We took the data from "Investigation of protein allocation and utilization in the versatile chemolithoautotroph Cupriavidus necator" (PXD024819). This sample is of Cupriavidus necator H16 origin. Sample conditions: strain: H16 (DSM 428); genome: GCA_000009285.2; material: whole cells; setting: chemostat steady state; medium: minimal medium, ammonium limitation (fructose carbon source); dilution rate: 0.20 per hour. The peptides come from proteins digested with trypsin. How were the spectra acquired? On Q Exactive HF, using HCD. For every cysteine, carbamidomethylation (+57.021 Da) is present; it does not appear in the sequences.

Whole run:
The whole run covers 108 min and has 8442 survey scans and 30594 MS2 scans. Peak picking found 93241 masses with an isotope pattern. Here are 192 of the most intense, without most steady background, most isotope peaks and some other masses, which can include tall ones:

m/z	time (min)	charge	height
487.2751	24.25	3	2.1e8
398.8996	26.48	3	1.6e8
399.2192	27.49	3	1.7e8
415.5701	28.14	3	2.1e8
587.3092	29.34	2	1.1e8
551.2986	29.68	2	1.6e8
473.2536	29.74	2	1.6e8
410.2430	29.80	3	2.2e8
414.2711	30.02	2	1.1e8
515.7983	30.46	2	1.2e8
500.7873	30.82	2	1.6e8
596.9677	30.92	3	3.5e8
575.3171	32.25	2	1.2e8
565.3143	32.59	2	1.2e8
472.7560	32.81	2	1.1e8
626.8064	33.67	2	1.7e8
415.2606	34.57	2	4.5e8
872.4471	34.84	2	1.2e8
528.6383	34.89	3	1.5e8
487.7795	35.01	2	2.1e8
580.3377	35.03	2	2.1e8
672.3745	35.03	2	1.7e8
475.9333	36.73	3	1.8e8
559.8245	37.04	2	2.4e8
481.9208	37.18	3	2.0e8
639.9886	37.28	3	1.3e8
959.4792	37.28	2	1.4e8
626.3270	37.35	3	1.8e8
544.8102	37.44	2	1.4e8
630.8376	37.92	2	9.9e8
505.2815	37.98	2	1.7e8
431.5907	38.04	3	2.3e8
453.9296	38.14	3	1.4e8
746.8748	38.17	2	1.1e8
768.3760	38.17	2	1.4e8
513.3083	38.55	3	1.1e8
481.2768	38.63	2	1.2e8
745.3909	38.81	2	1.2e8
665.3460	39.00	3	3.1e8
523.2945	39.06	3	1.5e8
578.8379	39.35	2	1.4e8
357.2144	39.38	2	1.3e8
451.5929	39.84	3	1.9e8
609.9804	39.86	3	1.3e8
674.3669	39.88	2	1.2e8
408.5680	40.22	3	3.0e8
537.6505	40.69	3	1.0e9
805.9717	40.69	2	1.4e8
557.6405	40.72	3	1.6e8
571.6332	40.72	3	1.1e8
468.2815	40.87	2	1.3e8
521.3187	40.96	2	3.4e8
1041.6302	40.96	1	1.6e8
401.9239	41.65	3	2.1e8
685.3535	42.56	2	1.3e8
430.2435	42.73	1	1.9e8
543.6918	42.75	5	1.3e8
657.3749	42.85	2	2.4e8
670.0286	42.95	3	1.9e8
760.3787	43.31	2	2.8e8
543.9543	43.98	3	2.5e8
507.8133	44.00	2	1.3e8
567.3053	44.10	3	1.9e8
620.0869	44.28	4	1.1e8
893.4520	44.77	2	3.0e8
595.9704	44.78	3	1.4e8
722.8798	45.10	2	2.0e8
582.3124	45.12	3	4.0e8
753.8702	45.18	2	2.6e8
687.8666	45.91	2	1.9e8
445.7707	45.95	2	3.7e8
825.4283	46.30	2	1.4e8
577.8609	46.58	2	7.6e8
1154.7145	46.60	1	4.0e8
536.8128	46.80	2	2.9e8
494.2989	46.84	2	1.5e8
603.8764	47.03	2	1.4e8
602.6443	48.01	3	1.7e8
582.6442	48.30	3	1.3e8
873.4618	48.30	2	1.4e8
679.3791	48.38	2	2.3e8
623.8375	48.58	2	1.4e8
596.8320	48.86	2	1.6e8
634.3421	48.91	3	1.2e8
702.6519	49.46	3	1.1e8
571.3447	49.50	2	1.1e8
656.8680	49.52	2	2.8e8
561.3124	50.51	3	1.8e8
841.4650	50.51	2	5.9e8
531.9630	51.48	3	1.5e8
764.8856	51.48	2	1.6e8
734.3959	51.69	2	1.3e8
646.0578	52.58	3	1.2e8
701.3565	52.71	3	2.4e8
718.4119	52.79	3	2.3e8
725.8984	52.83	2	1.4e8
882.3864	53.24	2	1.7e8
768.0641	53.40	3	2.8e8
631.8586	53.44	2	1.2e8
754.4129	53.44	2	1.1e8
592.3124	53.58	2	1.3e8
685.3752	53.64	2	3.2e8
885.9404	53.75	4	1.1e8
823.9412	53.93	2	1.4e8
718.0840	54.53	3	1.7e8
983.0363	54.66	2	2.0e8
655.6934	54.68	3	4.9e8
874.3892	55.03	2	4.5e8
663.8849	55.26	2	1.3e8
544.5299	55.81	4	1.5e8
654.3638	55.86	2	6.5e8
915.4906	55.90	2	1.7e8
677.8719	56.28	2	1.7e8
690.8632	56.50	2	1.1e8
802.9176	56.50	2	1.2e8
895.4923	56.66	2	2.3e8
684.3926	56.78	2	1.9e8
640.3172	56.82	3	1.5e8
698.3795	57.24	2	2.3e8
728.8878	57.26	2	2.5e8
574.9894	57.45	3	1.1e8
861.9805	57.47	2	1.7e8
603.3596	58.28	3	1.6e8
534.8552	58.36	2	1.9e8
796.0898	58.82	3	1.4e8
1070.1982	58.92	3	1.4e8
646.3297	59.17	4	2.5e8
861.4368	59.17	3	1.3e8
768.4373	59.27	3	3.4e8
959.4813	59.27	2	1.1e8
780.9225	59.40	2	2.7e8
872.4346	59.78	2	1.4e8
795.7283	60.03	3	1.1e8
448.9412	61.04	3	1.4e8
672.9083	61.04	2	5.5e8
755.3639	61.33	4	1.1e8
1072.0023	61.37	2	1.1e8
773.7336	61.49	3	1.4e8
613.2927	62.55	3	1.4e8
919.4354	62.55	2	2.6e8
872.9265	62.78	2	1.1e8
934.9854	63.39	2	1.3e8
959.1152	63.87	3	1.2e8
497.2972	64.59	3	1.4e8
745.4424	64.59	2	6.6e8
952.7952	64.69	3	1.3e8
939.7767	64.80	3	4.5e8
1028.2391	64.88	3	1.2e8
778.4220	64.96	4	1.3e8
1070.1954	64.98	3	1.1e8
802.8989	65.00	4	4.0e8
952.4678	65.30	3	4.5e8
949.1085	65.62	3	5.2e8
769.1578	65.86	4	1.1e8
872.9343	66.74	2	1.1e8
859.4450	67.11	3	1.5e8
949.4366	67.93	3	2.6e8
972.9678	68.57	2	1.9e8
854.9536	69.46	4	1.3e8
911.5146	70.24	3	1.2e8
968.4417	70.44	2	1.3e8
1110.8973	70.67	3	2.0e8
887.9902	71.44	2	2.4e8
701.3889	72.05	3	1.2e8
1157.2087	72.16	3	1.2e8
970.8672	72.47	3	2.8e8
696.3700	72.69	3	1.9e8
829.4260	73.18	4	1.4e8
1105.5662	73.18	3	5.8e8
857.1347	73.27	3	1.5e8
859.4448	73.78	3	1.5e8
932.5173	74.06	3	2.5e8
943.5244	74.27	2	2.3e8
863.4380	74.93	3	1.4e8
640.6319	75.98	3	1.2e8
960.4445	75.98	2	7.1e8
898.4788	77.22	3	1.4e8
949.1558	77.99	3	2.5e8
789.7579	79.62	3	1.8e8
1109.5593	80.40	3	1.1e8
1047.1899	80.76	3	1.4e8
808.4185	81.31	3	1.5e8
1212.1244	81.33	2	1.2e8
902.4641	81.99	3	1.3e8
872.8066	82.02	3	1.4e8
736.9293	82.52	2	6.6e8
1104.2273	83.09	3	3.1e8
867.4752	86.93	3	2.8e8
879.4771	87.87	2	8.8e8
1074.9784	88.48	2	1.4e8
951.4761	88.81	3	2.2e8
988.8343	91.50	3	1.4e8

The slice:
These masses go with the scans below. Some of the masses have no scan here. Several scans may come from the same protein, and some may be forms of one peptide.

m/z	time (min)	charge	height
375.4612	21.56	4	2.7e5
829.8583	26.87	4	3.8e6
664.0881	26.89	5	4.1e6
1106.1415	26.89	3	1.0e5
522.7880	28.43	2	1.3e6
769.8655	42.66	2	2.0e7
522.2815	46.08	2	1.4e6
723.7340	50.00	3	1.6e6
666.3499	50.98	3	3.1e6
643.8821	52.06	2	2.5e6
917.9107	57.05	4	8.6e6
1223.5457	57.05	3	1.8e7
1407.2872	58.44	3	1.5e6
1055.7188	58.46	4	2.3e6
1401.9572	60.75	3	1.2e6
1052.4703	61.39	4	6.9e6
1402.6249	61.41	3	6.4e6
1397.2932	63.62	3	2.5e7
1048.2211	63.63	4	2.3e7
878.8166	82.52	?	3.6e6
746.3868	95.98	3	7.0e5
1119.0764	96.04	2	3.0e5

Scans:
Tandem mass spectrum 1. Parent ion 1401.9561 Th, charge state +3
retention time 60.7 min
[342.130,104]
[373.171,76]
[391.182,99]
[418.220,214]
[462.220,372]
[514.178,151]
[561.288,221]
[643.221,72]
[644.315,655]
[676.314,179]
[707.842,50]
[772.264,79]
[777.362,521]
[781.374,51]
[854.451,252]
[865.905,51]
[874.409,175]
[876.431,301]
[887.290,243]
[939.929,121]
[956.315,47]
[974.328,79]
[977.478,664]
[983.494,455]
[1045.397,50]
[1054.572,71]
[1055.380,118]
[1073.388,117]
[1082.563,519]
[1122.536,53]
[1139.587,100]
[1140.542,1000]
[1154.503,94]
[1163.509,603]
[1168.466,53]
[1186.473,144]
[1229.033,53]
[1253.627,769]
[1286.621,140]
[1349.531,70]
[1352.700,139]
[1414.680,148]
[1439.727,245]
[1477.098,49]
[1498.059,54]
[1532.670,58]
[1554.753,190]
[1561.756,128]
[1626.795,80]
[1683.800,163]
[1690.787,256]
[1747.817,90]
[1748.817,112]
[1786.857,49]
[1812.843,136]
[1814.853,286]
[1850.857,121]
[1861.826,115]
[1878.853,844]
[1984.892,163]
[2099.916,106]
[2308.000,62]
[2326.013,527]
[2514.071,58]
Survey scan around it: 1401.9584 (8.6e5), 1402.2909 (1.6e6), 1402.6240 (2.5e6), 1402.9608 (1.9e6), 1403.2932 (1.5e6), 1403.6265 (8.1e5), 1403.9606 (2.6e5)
First choice: NRFPEPLEVGM(ox)QFEGMPEDGDEEDSVIYTVTDVAEDK
Probability correct: 99%
Protein: peptidylprolyl isomerase (slpA, Q0KCC2)
Fragment matches: 342.130 -> internal PED, 373.171 -> y3-H2O, 391.182 -> y3, 418.220 -> b3, 462.220 -> y4, 514.178 -> internal PEDGD, 561.288 -> y5, 643.221 -> internal PEDGDE, 644.315 -> b5, 676.314 -> y6, 707.842 -> b12^2+, 777.362 -> y7, 781.374 -> b13^2+, 854.451 -> b7, 874.409 -> b15^2+, 876.431 -> y8, 939.929 -> b16^2+, 977.478 -> y9, 983.494 -> b8, 1054.572 -> a9, 1082.563 -> b9, 1139.587 -> b10, 1140.542 -> y10, 1154.503 -> y21-H2O^2+, 1163.509 -> y21^2+, 1229.033 -> y22^2+, 1253.627 -> y11, 1286.621 -> b11, 1352.700 -> y12, 1414.680 -> b12, 1439.727 -> y13, 1532.670 -> b27^2+, 1554.753 -> y14, 1561.756 -> b13, 1626.795 -> b14-CH4SO, 1683.800 -> y15, 1690.787 -> b14, 1747.817 -> b15, 1748.817 -> b15 M+1, 1812.843 -> y16, 1814.853 -> b16-CH4SO, 1850.857 -> a16, 1861.826 -> b16-NH3, 1878.853 -> b16, 1984.892 -> y18, 2099.916 -> y19, 2308.000 -> y21-H2O, 2326.013 -> y21, 2514.071 -> y23

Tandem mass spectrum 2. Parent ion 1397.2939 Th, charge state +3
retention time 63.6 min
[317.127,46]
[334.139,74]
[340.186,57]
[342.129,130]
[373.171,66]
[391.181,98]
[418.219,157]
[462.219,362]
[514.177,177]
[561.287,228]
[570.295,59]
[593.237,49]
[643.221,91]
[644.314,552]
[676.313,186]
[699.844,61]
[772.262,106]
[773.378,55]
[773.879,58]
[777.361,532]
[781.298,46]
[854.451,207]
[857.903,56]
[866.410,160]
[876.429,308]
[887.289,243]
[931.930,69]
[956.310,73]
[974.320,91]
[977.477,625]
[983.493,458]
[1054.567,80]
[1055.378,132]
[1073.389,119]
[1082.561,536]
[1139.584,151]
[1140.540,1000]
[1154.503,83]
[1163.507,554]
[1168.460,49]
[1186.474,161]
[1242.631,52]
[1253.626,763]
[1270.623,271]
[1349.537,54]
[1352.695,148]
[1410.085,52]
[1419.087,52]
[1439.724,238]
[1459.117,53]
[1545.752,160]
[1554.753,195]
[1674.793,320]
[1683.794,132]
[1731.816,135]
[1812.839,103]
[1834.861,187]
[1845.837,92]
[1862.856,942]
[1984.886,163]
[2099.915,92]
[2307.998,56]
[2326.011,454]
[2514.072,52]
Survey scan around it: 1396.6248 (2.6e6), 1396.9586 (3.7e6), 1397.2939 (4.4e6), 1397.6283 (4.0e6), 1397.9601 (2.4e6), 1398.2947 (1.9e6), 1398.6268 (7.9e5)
First choice: NRFPEPLEVGMQFEGMPEDGDEEDSVIYTVTDVAEDK as its M+2 isotope
Probability correct: 99%
Protein: peptidylprolyl isomerase (slpA, Q0KCC2)
Fragment matches: 317.127 -> internal GMQ, 334.139 -> internal FEG, 340.186 -> internal EPL, 342.129 -> internal PED, 373.171 -> y3-H2O, 391.181 -> y3, 418.219 -> b3, 462.219 -> y4, 514.177 -> internal PEDGD, 561.287 -> y5, 570.295 -> b10^2+, 643.221 -> internal PEDGDE, 644.314 -> b5, 676.313 -> y6, 699.844 -> b12^2+, 773.378 -> b13^2+, 773.879 -> b13^2+ M+1, 777.361 -> y7, 854.451 -> b7, 857.903 -> b15-NH3^2+, 866.410 -> b15^2+, 876.429 -> y8, 931.930 -> b16^2+, 977.477 -> y9, 983.493 -> b8, 1054.567 -> a9, 1082.561 -> b9, 1139.584 -> b10, 1140.540 -> y10, 1154.503 -> y21-H2O^2+, 1163.507 -> y21^2+, 1242.631 -> a11, 1253.626 -> y11, 1270.623 -> b11, 1352.695 -> y12, 1410.085 -> b25-NH3^2+, 1439.724 -> y13, 1459.117 -> b26-H2O^2+, 1545.752 -> b13, 1554.753 -> y14, 1674.793 -> b14, 1683.794 -> y15, 1731.816 -> b15, 1812.839 -> y16, 1834.861 -> a16, 1845.837 -> b16-NH3, 1862.856 -> b16, 1984.886 -> y18, 2099.915 -> y19, 2307.998 -> y21-H2O, 2326.011 -> y21, 2514.072 -> y23

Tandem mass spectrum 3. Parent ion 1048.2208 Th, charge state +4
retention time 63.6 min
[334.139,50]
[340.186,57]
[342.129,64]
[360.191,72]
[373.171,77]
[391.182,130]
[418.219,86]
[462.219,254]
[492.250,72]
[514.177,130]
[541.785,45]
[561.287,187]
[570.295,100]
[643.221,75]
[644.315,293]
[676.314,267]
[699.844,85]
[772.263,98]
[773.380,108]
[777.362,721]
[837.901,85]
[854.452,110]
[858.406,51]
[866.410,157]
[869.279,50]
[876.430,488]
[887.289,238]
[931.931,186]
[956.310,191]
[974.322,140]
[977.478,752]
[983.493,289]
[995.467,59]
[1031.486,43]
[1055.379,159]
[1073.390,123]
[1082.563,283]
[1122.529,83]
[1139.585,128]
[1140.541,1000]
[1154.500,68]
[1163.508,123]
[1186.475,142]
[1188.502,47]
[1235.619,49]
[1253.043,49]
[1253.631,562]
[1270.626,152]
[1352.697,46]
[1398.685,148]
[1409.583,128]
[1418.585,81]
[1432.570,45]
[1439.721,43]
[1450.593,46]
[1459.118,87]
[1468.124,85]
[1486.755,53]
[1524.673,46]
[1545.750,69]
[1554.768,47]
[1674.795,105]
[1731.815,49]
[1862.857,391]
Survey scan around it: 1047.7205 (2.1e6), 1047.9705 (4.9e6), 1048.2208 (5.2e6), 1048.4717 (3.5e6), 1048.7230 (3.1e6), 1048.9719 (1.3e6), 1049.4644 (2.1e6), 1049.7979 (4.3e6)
First choice: NRFPEPLEVGMQFEGMPEDGDEEDSVIYTVTDVAEDK as its M+2 isotope
Probability correct: 99%
Protein: peptidylprolyl isomerase (slpA, Q0KCC2)
Fragment matches: 334.139 -> internal FEG, 340.186 -> internal EPL, 342.129 -> internal PED, 373.171 -> y3-H2O, 391.182 -> y3, 418.219 -> b3, 462.219 -> y4, 492.250 -> b8^2+, 514.177 -> internal PEDGD, 541.785 -> b9^2+, 561.287 -> y5, 570.295 -> b10^2+, 643.221 -> internal PEDGDE, 644.315 -> b5, 676.314 -> y6, 699.844 -> b12^2+, 773.380 -> b13^2+, 777.362 -> y7, 837.901 -> b14^2+, 854.452 -> b7, 866.410 -> b15^2+, 876.430 -> y8, 931.931 -> b16^2+, 977.478 -> y9, 983.493 -> b8, 1082.563 -> b9, 1122.529 -> y10-H2O, 1139.585 -> b10, 1140.541 -> y10, 1154.500 -> y21-H2O^2+, 1163.508 -> y21^2+, 1235.619 -> y11-H2O, 1253.043 -> b22^2+, 1253.631 -> y11, 1270.626 -> b11, 1352.697 -> y12, 1398.685 -> b12, 1409.583 -> b25-H2O^2+, 1418.585 -> b25^2+, 1439.721 -> y13, 1459.118 -> b26-H2O^2+, 1468.124 -> b26^2+, 1524.673 -> b27^2+, 1545.750 -> b13, 1674.795 -> b14, 1731.815 -> b15, 1862.857 -> b16

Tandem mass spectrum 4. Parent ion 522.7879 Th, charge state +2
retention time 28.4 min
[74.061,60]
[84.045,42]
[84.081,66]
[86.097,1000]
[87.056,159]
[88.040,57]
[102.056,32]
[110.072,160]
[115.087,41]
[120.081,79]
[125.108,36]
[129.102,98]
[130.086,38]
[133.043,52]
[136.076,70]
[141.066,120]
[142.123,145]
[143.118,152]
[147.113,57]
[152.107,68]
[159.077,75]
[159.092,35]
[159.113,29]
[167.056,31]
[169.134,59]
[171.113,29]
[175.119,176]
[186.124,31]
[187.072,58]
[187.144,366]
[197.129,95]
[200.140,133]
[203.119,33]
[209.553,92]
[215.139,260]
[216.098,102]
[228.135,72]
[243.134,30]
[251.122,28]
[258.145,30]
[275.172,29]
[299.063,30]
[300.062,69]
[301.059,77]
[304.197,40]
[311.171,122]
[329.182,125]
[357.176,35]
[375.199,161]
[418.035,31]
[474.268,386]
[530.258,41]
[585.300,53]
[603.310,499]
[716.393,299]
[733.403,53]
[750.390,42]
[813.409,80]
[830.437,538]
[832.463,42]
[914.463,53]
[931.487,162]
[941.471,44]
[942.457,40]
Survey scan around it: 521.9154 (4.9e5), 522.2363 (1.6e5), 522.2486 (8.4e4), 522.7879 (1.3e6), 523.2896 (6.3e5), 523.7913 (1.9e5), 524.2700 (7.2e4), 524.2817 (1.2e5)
First choice: LTNLEVAER
Probability correct: 99%
Protein: Lrp/AsnC family transcriptional regulator (H16_A3530, Q0K5Y2)
Fragment matches: 74.061 -> Imm-T, 84.045 -> Imm-E-H2O, 86.097 -> Imm-L/I, 87.056 -> Imm-N, 102.056 -> Imm-E, 143.118 -> internal VA-CO, 171.113 -> internal VA, 175.119 -> y1, 187.144 -> a2, 197.129 -> b2-H2O, 200.140 -> internal NL-CO, 215.139 -> b2, 216.098 -> internal TN, 228.135 -> internal NL, 243.134 -> internal LE, 311.171 -> b3-H2O, 329.182 -> b3, 357.176 -> internal NLE, 375.199 -> y3, 474.268 -> y4, 585.300 -> y5-H2O, 603.310 -> y5, 716.393 -> y6, 813.409 -> y7-NH3, 830.437 -> y7, 914.463 -> y8-NH3, 931.487 -> y8

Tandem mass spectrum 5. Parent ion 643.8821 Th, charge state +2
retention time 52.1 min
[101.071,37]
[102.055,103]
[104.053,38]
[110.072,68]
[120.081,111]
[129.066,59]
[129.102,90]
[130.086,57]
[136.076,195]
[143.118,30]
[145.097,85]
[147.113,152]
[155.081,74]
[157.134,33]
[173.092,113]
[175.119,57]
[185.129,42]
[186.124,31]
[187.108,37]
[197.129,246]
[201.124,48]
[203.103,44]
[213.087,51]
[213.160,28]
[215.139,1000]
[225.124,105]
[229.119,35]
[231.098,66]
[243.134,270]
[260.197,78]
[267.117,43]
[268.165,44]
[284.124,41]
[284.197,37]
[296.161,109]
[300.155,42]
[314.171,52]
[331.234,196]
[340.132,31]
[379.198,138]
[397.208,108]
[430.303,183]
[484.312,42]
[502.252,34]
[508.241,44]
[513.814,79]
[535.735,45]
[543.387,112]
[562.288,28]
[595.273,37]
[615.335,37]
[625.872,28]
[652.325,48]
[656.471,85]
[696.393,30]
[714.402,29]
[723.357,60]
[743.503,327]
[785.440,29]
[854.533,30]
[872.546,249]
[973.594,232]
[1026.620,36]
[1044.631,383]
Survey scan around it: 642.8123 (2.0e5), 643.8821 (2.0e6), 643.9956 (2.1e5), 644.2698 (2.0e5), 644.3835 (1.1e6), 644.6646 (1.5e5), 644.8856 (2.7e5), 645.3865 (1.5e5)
First choice: EIATESLIVALK
Probability correct: 99%
Protein: Flagellar motor switch protein FliG (fliG, Q0JYM3)
Fragment matches: 102.055 -> a1, 129.102 -> y1-H2O, 130.086 -> y1-NH3, 145.097 -> internal AT-CO, 147.113 -> y1, 155.081 -> internal AT-H2O, 157.134 -> internal IA-CO, 173.092 -> internal AT, 185.129 -> internal IA, 201.124 -> internal SL, 203.103 -> internal TE-CO, 213.087 -> internal TE-H2O, 213.160 -> internal IV, 215.139 -> a2, 225.124 -> b2-H2O, 231.098 -> internal TE, 243.134 -> b2, 260.197 -> y2, 284.197 -> internal IVA, 296.161 -> b3-H2O, 314.171 -> b3, 331.234 -> y3, 397.208 -> b4-H2O, 430.303 -> y4, 513.814 -> y10-H2O^2+, 543.387 -> y5, 656.471 -> y6, 743.503 -> y7, 854.533 -> y8-H2O, 872.546 -> y8, 973.594 -> y9, 1026.620 -> y10-H2O, 1044.631 -> y10

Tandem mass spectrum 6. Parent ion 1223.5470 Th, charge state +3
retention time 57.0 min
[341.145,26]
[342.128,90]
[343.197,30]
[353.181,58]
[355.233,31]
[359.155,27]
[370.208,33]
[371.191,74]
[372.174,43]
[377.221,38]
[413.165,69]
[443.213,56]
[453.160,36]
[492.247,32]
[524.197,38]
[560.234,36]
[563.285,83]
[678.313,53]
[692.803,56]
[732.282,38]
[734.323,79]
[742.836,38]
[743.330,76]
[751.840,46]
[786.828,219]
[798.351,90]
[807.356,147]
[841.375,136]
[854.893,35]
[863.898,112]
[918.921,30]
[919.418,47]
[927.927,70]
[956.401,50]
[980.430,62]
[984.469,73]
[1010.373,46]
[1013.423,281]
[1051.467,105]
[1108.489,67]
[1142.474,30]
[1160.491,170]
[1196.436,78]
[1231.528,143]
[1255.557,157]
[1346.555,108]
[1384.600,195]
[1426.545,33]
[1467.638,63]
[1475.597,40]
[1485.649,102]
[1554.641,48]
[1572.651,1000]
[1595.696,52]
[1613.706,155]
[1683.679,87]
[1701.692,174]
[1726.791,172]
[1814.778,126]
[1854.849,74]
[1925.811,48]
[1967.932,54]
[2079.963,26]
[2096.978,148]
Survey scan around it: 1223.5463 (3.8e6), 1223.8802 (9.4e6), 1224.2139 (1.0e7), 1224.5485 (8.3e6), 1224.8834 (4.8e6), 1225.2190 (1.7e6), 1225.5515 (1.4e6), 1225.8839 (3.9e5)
First choice: IEEALDGHDAGFETQLQLEPEDAFGDYDADMVK
Probability correct: 99%
Protein: peptidylprolyl isomerase (slpA, Q0KCC2)
Fragment matches: 341.145 -> internal ETQ-H2O, 342.128 -> internal PED, 343.197 -> internal TQL, 353.181 -> internal QLE-H2O, 355.233 -> internal LQL, 359.155 -> internal ETQ, 370.208 -> internal QLQ, 371.191 -> internal QLE, 372.174 -> b3, 377.221 -> y3, 413.165 -> internal PEDA, 443.213 -> b4, 492.247 -> y4, 560.234 -> internal PEDAF, 563.285 -> y5, 678.313 -> y6, 692.803 -> b13^2+, 734.323 -> b14-H2O^2+, 743.330 -> b14^2+, 786.828 -> y14^2+, 798.351 -> b15-H2O^2+, 807.356 -> b15^2+, 841.375 -> y7, 854.893 -> b16-H2O^2+, 863.898 -> b16^2+, 918.921 -> b17-H2O^2+, 919.418 -> b17-NH3^2+, 927.927 -> b17^2+, 956.401 -> y8, 980.430 -> b9, 984.469 -> b18^2+, 1013.423 -> y9, 1051.467 -> b10, 1108.489 -> b11, 1142.474 -> y10-H2O, 1160.491 -> y10, 1231.528 -> y11, 1255.557 -> b12, 1346.555 -> y12, 1384.600 -> b13, 1467.638 -> b14-H2O, 1475.597 -> y13, 1485.649 -> b14, 1554.641 -> y14-H2O, 1572.651 -> y14, 1595.696 -> b15-H2O, 1613.706 -> b15, 1683.679 -> y15-H2O, 1701.692 -> y15, 1726.791 -> b16, 1814.778 -> y16, 1854.849 -> b17, 1925.811 -> y17-NH3, 1967.932 -> b18, 2079.963 -> b19-NH3, 2096.978 -> b19

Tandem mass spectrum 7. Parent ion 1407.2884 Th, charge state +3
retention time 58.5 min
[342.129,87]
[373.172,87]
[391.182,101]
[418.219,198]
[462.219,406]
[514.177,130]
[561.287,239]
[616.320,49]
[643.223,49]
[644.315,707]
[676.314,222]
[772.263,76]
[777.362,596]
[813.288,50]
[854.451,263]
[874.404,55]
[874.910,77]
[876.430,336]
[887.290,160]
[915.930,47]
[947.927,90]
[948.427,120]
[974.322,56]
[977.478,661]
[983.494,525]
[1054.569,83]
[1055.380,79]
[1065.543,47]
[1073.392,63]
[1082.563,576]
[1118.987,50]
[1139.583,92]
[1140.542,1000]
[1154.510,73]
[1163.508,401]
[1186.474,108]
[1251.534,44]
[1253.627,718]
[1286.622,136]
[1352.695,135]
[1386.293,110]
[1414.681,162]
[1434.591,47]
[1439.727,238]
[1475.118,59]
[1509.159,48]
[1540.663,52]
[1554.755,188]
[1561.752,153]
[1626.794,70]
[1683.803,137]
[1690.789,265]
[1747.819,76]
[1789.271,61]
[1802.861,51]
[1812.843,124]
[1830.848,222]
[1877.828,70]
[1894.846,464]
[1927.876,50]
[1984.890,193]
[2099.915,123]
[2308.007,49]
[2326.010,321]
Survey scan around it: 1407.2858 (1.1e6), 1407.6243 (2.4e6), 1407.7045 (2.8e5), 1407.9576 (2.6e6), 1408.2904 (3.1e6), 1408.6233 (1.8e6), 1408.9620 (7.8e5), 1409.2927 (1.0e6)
Relative to scan 1, this peptide measures about 16.00 Da heavier. Recurring here: scan 1's y13, y14, y15, y16, y18, y19, y21 and y21^2+. Shifted by that mass, divided by the ion's charge: scan 1's b16 to 1894.846, b16^2+ to 947.927, b27^2+ to 1540.663.
First choice: NRFPEPLEVGM(ox)QFEGM(ox)PEDGDEEDSVIYTVTDVAEDK
Probability correct: 99%
Protein: peptidylprolyl isomerase (slpA, Q0KCC2)
Fragment matches: 342.129 -> internal PED, 373.172 -> y3-H2O, 391.182 -> y3, 418.219 -> b3, 462.219 -> y4, 514.177 -> internal PEDGD, 561.287 -> y5, 616.320 -> a5, 643.223 -> internal PEDGDE, 644.315 -> b5, 676.314 -> y6, 777.362 -> y7, 854.451 -> b7, 874.404 -> b15^2+, 874.910 -> b15^2+ M+1, 876.430 -> y8, 947.927 -> b16^2+, 948.427 -> b16^2+ M+1, 977.478 -> y9, 983.494 -> b8, 1054.569 -> a9, 1065.543 -> b9-NH3, 1082.563 -> b9, 1139.583 -> b10, 1140.542 -> y10, 1154.510 -> y21-H2O^2+, 1163.508 -> y21^2+, 1253.627 -> y11, 1286.622 -> b11, 1352.695 -> y12, 1414.681 -> b12, 1434.591 -> b25^2+, 1439.727 -> y13, 1475.118 -> b26-H2O^2+, 1540.663 -> b27^2+, 1554.755 -> y14, 1561.752 -> b13, 1626.794 -> b14-CH4SO, 1683.803 -> y15, 1690.789 -> b14, 1747.819 -> b15, 1812.843 -> y16, 1830.848 -> b16-CH4SO, 1877.828 -> b16-NH3, 1894.846 -> b16, 1927.876 -> y17, 1984.890 -> y18, 2099.915 -> y19, 2308.007 -> y21-H2O, 2326.010 -> y21

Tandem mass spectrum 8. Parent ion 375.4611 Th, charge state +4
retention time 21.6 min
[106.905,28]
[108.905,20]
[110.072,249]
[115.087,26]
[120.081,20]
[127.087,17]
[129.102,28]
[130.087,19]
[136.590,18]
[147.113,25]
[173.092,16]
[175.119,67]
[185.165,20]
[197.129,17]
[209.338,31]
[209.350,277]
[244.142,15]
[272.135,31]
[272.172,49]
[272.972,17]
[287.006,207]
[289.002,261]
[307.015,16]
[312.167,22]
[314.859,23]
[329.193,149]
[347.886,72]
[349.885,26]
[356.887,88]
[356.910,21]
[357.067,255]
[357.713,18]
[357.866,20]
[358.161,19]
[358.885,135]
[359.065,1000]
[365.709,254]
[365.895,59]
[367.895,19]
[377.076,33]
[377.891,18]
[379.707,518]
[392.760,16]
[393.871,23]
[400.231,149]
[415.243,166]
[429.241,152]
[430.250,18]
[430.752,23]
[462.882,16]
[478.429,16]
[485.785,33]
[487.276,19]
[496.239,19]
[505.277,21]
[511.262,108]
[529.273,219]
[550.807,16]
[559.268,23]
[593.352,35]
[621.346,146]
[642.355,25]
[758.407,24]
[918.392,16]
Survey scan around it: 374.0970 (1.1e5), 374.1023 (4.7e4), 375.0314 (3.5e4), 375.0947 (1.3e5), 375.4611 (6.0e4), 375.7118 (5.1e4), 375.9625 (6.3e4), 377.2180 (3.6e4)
First choice: RDVHIHVIEAGPR
Probability correct: 99%
Protein: NAD(P)/FAD-dependent oxidoreductase (ndh, Q0K852)
Fragment matches: 110.072 -> Imm-H, 136.590 -> y2^2+, 175.119 -> y1, 244.142 -> a2, 272.135 -> b2, 272.172 -> y2, 312.167 -> y3-NH3, 329.193 -> y3, 379.707 -> b6^2+, 400.231 -> y4, 429.241 -> b7^2+, 485.785 -> b8^2+, 487.276 -> internal VHIH, 511.262 -> y5-H2O, 529.273 -> y5, 593.352 -> a5, 621.346 -> b5, 642.355 -> y6, 758.407 -> b6

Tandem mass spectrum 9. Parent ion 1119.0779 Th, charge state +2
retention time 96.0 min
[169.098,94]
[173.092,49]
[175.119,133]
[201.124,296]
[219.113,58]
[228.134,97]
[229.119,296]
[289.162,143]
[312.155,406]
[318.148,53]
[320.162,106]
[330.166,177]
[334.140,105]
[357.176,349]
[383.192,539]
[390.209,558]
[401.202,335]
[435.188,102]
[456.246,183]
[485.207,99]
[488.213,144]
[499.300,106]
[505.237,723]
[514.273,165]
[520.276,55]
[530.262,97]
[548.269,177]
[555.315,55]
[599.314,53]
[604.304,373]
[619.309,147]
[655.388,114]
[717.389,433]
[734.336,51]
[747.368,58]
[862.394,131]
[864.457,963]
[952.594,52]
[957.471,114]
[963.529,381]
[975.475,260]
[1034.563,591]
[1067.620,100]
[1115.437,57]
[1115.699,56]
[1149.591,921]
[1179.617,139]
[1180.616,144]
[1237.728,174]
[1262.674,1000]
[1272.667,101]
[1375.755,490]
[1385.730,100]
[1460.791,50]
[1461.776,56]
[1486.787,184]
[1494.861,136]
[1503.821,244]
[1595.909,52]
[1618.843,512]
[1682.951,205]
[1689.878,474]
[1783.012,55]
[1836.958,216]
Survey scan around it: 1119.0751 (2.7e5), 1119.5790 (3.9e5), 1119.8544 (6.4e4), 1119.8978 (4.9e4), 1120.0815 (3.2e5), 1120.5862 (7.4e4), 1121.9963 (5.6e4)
First choice: DITAFADQLLDAVFLVDTGGR
Probability correct: 99%
Protein: Helix-turn-helix transcriptional regulator (H16_B0962, Q0K2M1)
Fragment matches: 173.092 -> internal TA, 175.119 -> y1, 201.124 -> a2, 219.113 -> internal AF, 229.119 -> b2, 289.162 -> y3, 312.155 -> b3-H2O, 320.162 -> internal TAF, 330.166 -> b3, 334.140 -> internal FAD, 357.176 -> internal DQL, 383.192 -> b4-H2O, 390.209 -> y4, 401.202 -> b4, 488.213 -> y5-NH3, 505.237 -> y5, 520.276 -> a5, 530.262 -> b5-H2O, 548.269 -> b5, 604.304 -> y6, 619.309 -> b6, 717.389 -> y7, 734.336 -> b7, 862.394 -> b8, 864.457 -> y8, 957.471 -> b9-H2O, 963.529 -> y9, 975.475 -> b9, 1034.563 -> y10, 1149.591 -> y11, 1262.674 -> y12, 1375.755 -> y13, 1486.787 -> y14-NH3, 1503.821 -> y14, 1618.843 -> y15, 1689.878 -> y16, 1836.958 -> y17

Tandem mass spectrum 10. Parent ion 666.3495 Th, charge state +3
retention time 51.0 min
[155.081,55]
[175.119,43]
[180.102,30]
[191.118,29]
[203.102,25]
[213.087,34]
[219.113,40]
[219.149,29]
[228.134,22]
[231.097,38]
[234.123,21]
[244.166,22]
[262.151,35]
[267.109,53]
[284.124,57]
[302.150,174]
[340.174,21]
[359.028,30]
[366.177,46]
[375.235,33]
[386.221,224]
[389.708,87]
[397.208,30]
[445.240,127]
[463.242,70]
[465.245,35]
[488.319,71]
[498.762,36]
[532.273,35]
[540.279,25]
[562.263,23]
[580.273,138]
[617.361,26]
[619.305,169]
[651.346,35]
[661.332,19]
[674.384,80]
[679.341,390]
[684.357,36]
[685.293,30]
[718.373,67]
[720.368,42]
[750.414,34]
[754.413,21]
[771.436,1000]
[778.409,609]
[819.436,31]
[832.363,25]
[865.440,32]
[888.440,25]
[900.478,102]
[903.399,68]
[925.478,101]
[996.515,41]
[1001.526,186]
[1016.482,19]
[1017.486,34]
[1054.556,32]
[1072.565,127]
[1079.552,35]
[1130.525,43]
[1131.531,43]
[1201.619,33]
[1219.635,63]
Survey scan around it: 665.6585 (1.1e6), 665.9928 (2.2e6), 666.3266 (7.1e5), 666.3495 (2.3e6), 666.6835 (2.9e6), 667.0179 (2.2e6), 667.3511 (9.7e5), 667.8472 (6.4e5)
First choice: HEVVDVVFATEPGELISR
Probability correct: 99%
Protein: PGDYG protein (H16_A0242, Q0KF27)
Fragment matches: 155.081 -> internal PG, 175.119 -> y1, 191.118 -> internal FA-CO, 203.102 -> internal TE-CO, 213.087 -> internal TE-H2O, 219.113 -> internal FA, 231.097 -> internal TE, 262.151 -> y2, 267.109 -> b2, 284.124 -> internal EPG, 340.174 -> b6^2+, 366.177 -> b3, 375.235 -> y3, 386.221 -> y7^2+, 389.708 -> b7^2+, 397.208 -> internal PGEL, 463.242 -> b8^2+, 465.245 -> b4, 488.319 -> y4, 498.762 -> b9^2+, 540.279 -> b10-H2O^2+, 562.263 -> b5-H2O, 580.273 -> b5, 617.361 -> y5, 651.346 -> y12-NH3^2+, 661.332 -> b6-H2O, 674.384 -> y6, 679.341 -> b6, 750.414 -> a7, 754.413 -> y7-NH3, 771.436 -> y7, 778.409 -> b7, 900.478 -> y8, 925.478 -> b8, 996.515 -> b9, 1001.526 -> y9, 1054.556 -> y10-H2O, 1072.565 -> y10, 1079.552 -> b10-H2O, 1201.619 -> y11-H2O, 1219.635 -> y11

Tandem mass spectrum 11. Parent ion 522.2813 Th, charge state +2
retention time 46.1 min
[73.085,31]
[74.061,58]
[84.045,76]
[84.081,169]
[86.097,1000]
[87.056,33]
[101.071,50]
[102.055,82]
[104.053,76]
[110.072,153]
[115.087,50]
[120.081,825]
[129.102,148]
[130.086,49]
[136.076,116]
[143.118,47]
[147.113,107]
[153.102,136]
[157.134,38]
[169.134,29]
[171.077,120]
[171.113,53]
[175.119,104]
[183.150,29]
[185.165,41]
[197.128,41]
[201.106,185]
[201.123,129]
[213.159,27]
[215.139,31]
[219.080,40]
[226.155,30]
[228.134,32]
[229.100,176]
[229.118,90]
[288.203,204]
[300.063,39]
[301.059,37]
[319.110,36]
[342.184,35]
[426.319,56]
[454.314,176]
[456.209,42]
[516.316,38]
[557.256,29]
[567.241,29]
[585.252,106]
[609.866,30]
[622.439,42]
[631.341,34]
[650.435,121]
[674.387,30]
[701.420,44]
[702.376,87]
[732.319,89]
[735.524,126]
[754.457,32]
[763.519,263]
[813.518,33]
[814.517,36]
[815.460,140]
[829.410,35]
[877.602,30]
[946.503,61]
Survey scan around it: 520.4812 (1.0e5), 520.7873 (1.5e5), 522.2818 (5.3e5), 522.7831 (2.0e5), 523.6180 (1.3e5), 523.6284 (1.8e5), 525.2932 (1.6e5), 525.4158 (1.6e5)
First choice: PMLADIDLR
Probability correct: 99%
Protein: PGDYG protein (H16_A0242, Q0KF27)
Fragment matches: 86.097 -> Imm-L/I, 104.053 -> Imm-M, 175.119 -> y1, 201.106 -> a2, 229.100 -> b2, 288.203 -> y2, 342.184 -> b3, 516.316 -> y4, 631.341 -> y5, 702.376 -> y6, 815.460 -> y7, 946.503 -> y8

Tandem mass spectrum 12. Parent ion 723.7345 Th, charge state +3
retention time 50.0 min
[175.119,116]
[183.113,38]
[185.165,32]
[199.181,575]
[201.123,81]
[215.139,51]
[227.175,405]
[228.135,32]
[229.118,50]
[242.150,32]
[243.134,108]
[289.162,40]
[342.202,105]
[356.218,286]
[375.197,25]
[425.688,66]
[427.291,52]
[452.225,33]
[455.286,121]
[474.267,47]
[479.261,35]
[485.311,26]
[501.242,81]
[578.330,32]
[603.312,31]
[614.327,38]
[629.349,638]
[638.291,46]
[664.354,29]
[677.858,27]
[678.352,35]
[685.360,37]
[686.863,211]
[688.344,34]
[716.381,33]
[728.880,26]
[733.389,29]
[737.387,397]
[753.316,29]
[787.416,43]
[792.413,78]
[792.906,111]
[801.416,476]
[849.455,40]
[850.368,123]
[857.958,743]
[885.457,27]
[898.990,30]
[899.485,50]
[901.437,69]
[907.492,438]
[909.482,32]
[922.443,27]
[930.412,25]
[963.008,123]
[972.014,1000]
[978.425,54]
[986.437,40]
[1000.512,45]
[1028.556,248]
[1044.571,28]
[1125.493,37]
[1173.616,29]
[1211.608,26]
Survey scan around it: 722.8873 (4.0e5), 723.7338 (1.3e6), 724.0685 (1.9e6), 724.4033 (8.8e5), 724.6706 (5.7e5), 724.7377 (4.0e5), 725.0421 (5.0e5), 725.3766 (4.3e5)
Against scan 4, the neutral mass is about 1124.62 Da heavier. Shared peaks include scan 4's y1, y3, y4 and y5.
First choice: ILEVLQTN(deam)GRLTNLEVAER
Probability correct: 99%
Protein: Lrp/AsnC family transcriptional regulator (H16_A3530, Q0K5Y2)
Fragment matches: 175.119 -> y1, 199.181 -> a2, 201.123 -> internal EV-CO, 215.139 -> internal LT, 227.175 -> b2, 228.135 -> internal NL, 229.118 -> internal EV, 242.150 -> internal LQ, 243.134 -> internal LE, 342.202 -> internal LEV, 356.218 -> b3, 375.197 -> y3, 427.291 -> a4, 455.286 -> b4, 474.267 -> y4, 603.312 -> y5, 629.349 -> y11^2+, 677.858 -> y12-H2O^2+, 678.352 -> y12-NH3^2+, 686.863 -> y12^2+, 728.880 -> y13-NH3^2+, 737.387 -> y13^2+, 792.413 -> y14-H2O^2+, 792.906 -> y14-NH3^2+, 801.416 -> y14^2+, 857.958 -> y15^2+, 907.492 -> y16^2+, 963.008 -> y17-H2O^2+, 972.014 -> y17^2+, 1028.556 -> y18^2+, 1044.571 -> y9

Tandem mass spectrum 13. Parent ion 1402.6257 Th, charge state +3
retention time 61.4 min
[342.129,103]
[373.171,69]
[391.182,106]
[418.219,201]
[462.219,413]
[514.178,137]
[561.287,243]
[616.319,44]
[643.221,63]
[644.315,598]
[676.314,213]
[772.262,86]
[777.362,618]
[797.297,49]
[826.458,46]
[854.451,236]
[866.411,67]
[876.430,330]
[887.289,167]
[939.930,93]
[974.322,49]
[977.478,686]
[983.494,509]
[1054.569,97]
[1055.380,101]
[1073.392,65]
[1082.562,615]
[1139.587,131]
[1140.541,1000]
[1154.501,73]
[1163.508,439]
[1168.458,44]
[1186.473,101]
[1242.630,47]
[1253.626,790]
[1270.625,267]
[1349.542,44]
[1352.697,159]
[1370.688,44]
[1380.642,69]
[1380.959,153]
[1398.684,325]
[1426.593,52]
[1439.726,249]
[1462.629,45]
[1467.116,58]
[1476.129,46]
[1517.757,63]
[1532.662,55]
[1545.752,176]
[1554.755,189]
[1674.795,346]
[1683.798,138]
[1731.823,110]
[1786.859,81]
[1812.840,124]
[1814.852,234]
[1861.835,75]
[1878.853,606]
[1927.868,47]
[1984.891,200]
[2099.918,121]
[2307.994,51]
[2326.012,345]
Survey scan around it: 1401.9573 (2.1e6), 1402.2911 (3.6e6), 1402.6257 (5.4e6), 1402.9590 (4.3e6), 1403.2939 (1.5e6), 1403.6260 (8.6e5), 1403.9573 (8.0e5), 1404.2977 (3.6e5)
First choice: NRFPEPLEVGMQFEGM(ox)PEDGDEEDSVIYTVTDVAEDK as its M+2 isotope
Probability correct: 99%
Protein: peptidylprolyl isomerase (slpA, Q0KCC2)
Fragment matches: 342.129 -> internal PED, 373.171 -> y3-H2O, 391.182 -> y3, 418.219 -> b3, 462.219 -> y4, 514.178 -> internal PEDGD, 561.287 -> y5, 616.319 -> a5, 643.221 -> internal PEDGDE, 644.315 -> b5, 676.314 -> y6, 777.362 -> y7, 826.458 -> a7, 854.451 -> b7, 866.411 -> b15^2+, 876.430 -> y8, 939.930 -> b16^2+, 977.478 -> y9, 983.494 -> b8, 1054.569 -> a9, 1082.562 -> b9, 1139.587 -> b10, 1140.541 -> y10, 1154.501 -> y21-H2O^2+, 1163.508 -> y21^2+, 1242.630 -> a11, 1253.626 -> y11, 1270.625 -> b11, 1352.697 -> y12, 1370.688 -> a12, 1398.684 -> b12, 1426.593 -> b25^2+, 1439.726 -> y13, 1467.116 -> b26-H2O^2+, 1476.129 -> b26^2+, 1517.757 -> a13, 1532.662 -> b27^2+, 1545.752 -> b13, 1554.755 -> y14, 1674.795 -> b14, 1683.798 -> y15, 1731.823 -> b15, 1812.840 -> y16, 1814.852 -> b16-CH4SO, 1861.835 -> b16-NH3, 1878.853 -> b16, 1927.868 -> y17, 1984.891 -> y18, 2099.918 -> y19, 2307.994 -> y21-H2O, 2326.012 -> y21

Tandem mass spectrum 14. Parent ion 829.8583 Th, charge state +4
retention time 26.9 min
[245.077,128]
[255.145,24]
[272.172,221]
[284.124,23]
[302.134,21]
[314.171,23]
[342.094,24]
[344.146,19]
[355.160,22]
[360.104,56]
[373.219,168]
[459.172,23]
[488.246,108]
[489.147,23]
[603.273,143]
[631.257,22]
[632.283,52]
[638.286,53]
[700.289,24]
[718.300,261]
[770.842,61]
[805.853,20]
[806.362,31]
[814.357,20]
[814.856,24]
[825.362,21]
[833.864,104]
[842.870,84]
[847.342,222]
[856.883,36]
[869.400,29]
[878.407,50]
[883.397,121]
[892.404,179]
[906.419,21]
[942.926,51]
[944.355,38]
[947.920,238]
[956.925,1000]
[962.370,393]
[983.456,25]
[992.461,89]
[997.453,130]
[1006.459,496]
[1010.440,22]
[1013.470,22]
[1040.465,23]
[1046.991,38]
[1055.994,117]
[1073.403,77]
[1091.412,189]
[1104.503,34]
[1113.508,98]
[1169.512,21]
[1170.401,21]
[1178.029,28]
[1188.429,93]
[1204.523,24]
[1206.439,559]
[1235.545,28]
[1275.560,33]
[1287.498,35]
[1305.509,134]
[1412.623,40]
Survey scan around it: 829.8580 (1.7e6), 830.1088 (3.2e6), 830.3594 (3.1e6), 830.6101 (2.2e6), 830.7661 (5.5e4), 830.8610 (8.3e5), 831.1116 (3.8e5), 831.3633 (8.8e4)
First choice: EATAEEIEHGHAHGASGVEVVDEDEDDDTPR
Probability correct: 99%
Protein: peptidylprolyl isomerase (slpA, Q0KCC2)
Fragment matches: 245.077 -> internal DE, 255.145 -> y2-NH3, 272.172 -> y2, 284.124 -> b3-H2O, 302.134 -> b3, 314.171 -> internal VVD, 342.094 -> internal DED-H2O, 344.146 -> internal VDE, 355.160 -> b4-H2O, 360.104 -> internal DED, 373.219 -> y3, 459.172 -> internal VDED, 488.246 -> y4, 489.147 -> internal DEDE, 603.273 -> y5, 631.257 -> b6, 638.286 -> b12^2+, 700.289 -> y6-H2O, 718.300 -> y6, 770.842 -> b15^2+, 814.357 -> b16^2+, 814.856 -> b16^2+ M+1, 825.362 -> parent-H2O^4+, 833.864 -> b17-H2O^2+, 842.870 -> b17^2+, 847.342 -> y7, 883.397 -> b18-H2O^2+, 892.404 -> b18^2+, 944.355 -> y8-H2O, 947.920 -> b19-H2O^2+, 956.925 -> b19^2+, 962.370 -> y8, 997.453 -> b20-H2O^2+, 1006.459 -> b20^2+, 1010.440 -> b9, 1046.991 -> b21-H2O^2+, 1055.994 -> b21^2+, 1073.403 -> y9-H2O, 1091.412 -> y9, 1104.503 -> b22-H2O^2+, 1113.508 -> b22^2+, 1178.029 -> b23^2+, 1188.429 -> y10-H2O, 1204.523 -> b11, 1206.439 -> y10, 1235.545 -> b24^2+, 1275.560 -> b12, 1287.498 -> y11-H2O, 1305.509 -> y11, 1412.623 -> b13

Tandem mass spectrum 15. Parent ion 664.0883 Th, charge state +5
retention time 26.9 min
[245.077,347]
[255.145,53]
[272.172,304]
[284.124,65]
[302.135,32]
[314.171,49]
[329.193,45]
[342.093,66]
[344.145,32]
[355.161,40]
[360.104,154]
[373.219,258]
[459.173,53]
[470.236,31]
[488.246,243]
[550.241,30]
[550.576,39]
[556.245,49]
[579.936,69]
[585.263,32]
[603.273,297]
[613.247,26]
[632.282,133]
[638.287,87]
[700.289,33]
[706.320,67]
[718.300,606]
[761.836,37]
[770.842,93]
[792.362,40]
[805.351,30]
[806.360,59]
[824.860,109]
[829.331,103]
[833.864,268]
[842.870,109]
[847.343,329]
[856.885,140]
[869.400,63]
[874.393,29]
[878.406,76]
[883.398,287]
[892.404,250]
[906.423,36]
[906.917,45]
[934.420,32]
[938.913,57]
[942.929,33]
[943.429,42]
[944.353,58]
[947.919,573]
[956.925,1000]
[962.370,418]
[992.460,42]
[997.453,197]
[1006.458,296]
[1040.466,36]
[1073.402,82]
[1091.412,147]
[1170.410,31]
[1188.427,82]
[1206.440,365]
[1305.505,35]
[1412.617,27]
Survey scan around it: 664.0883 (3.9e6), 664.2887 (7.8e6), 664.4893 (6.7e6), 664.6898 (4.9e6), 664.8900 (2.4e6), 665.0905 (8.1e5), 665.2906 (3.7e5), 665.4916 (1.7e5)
Same neutral mass as scan 14, in a different charge state and at about the same time. The peaks in common include that scan's y4, y5, y6, y7, y8, y9, y10 and y11.
First choice: EATAEEIEHGHAHGASGVEVVDEDEDDDTPR
Probability correct: 99%
Protein: peptidylprolyl isomerase (slpA, Q0KCC2)
Fragment matches: 245.077 -> internal DE, 255.145 -> y2-NH3, 272.172 -> y2, 284.124 -> b3-H2O, 302.135 -> b3, 314.171 -> internal VVD, 342.093 -> internal DED-H2O, 344.145 -> internal VDE, 355.161 -> b4-H2O, 360.104 -> internal DED, 373.219 -> y3, 459.173 -> internal VDED, 470.236 -> y4-H2O, 488.246 -> y4, 585.263 -> y5-H2O, 603.273 -> y5, 613.247 -> b6-H2O, 638.287 -> b12^2+, 700.289 -> y6-H2O, 718.300 -> y6, 761.836 -> b15-H2O^2+, 770.842 -> b15^2+, 805.351 -> b16-H2O^2+, 829.331 -> y7-H2O, 833.864 -> b17-H2O^2+, 842.870 -> b17^2+, 847.343 -> y7, 883.398 -> b18-H2O^2+, 892.404 -> b18^2+, 944.353 -> y8-H2O, 947.919 -> b19-H2O^2+, 956.925 -> b19^2+, 962.370 -> y8, 997.453 -> b20-H2O^2+, 1006.458 -> b20^2+, 1073.402 -> y9-H2O, 1091.412 -> y9, 1188.427 -> y10-H2O, 1206.440 -> y10, 1305.505 -> y11, 1412.617 -> b13

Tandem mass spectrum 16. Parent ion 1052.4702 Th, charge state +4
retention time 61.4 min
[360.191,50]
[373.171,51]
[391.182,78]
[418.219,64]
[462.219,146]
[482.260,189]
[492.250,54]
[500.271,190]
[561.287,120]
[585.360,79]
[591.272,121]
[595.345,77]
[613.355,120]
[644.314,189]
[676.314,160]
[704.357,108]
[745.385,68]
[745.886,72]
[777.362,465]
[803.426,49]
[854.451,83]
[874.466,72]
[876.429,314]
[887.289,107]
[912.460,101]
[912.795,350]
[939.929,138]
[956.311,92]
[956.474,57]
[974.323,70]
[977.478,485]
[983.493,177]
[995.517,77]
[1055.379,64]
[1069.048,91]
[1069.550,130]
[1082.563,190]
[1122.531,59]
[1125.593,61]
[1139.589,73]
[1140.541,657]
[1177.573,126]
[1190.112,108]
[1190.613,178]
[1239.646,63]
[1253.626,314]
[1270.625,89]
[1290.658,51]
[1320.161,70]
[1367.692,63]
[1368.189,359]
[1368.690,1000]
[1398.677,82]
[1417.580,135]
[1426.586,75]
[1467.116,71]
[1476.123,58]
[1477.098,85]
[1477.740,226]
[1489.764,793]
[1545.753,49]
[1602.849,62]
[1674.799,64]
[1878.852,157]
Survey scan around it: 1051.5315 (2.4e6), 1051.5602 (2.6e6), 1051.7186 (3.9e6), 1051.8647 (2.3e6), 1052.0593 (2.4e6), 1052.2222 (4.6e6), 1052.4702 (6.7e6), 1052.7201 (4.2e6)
First choice: NRFPEPLEVGMQFEGM(ox)PEDGDEEDSVIYTVTDVAEDK as its M+3 isotope
Probability correct: 99%
Protein: peptidylprolyl isomerase (slpA, Q0KCC2)
Fragment matches: 373.171 -> y3-H2O, 391.182 -> y3, 418.219 -> b3, 462.219 -> y4, 492.250 -> b8^2+, 561.287 -> y5, 644.314 -> b5, 676.314 -> y6, 777.362 -> y7, 854.451 -> b7, 876.429 -> y8, 939.929 -> b16^2+, 977.478 -> y9, 983.493 -> b8, 1082.563 -> b9, 1122.531 -> y10-H2O, 1139.589 -> b10, 1140.541 -> y10, 1253.626 -> y11, 1270.625 -> b11, 1398.677 -> b12, 1417.580 -> b25-H2O^2+, 1426.586 -> b25^2+, 1467.116 -> b26-H2O^2+, 1476.123 -> b26^2+, 1545.753 -> b13, 1674.799 -> b14, 1878.852 -> b16

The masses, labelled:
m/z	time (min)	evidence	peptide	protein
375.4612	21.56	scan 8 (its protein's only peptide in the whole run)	RDVHIHVIEAGPR	ndh (rests on one peptide)
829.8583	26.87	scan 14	EATAEEIEHGHAHGASGVEVVDEDEDDDTPR	slpA
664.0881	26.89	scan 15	EATAEEIEHGHAHGASGVEVVDEDEDDDTPR	slpA
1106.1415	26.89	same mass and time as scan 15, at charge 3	EATAEEIEHGHAHGASGVEVVDEDEDDDTPR	slpA
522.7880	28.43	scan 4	LTNLEVAER	Lrp/AsnC family transcriptional regulator (Q0K5Y2)
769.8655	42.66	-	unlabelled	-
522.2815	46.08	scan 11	PMLADIDLR	PGDYG protein (Q0KF27)
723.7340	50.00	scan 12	ILEVLQTN(deam)GRLTNLEVAER	Lrp/AsnC family transcriptional regulator (Q0K5Y2)
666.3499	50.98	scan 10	HEVVDVVFATEPGELISR	PGDYG protein (Q0KF27)
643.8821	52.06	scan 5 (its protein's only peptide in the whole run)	EIATESLIVALK	fliG (rests on one peptide)
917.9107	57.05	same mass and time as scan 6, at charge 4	IEEALDGHDAGFETQLQLEPEDAFGDYDADMVK	slpA
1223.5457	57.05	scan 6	IEEALDGHDAGFETQLQLEPEDAFGDYDADMVK	slpA
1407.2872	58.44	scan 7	NRFPEPLEVGM(ox)QFEGM(ox)PEDGDEEDSVIYTVTDVAEDK	slpA
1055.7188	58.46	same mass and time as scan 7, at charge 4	NRFPEPLEVGM(ox)QFEGM(ox)PEDGDEEDSVIYTVTDVAEDK	slpA
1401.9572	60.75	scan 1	NRFPEPLEVGM(ox)QFEGMPEDGDEEDSVIYTVTDVAEDK	slpA
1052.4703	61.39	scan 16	NRFPEPLEVGMQFEGM(ox)PEDGDEEDSVIYTVTDVAEDK as its M+3 isotope	slpA
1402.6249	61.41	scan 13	NRFPEPLEVGMQFEGM(ox)PEDGDEEDSVIYTVTDVAEDK as its M+2 isotope	slpA
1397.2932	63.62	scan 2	NRFPEPLEVGMQFEGMPEDGDEEDSVIYTVTDVAEDK as its M+2 isotope	slpA
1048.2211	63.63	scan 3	NRFPEPLEVGMQFEGMPEDGDEEDSVIYTVTDVAEDK as its M+2 isotope	slpA
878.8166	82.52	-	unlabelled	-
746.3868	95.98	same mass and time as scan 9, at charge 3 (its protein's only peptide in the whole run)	DITAFADQLLDAVFLVDTGGR	Helix-turn-helix transcriptional regulator (Q0K2M1) (rests on one peptide)
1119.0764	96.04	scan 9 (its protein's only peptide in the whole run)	DITAFADQLLDAVFLVDTGGR	Helix-turn-helix transcriptional regulator (Q0K2M1) (rests on one peptide)

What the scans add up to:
- Scans 1, 2, 3, 6, 7, 13, 14, 15 and 16: 3 peptides of peptidylprolyl isomerase (slpA, Q0KCC2). These scans cover residues 53-85, 90-126 and 151-181 of its 184 residues.
- Scans 4 and 12: 2 peptides of Lrp/AsnC family transcriptional regulator (H16_A3530, Q0K5Y2). These scans cover residues 13-31 of its 164 residues.
- Scans 10 and 11: 2 peptides of PGDYG protein (H16_A0242, Q0KF27). These scans cover residues 2-10 and 21-38 of its 144 residues.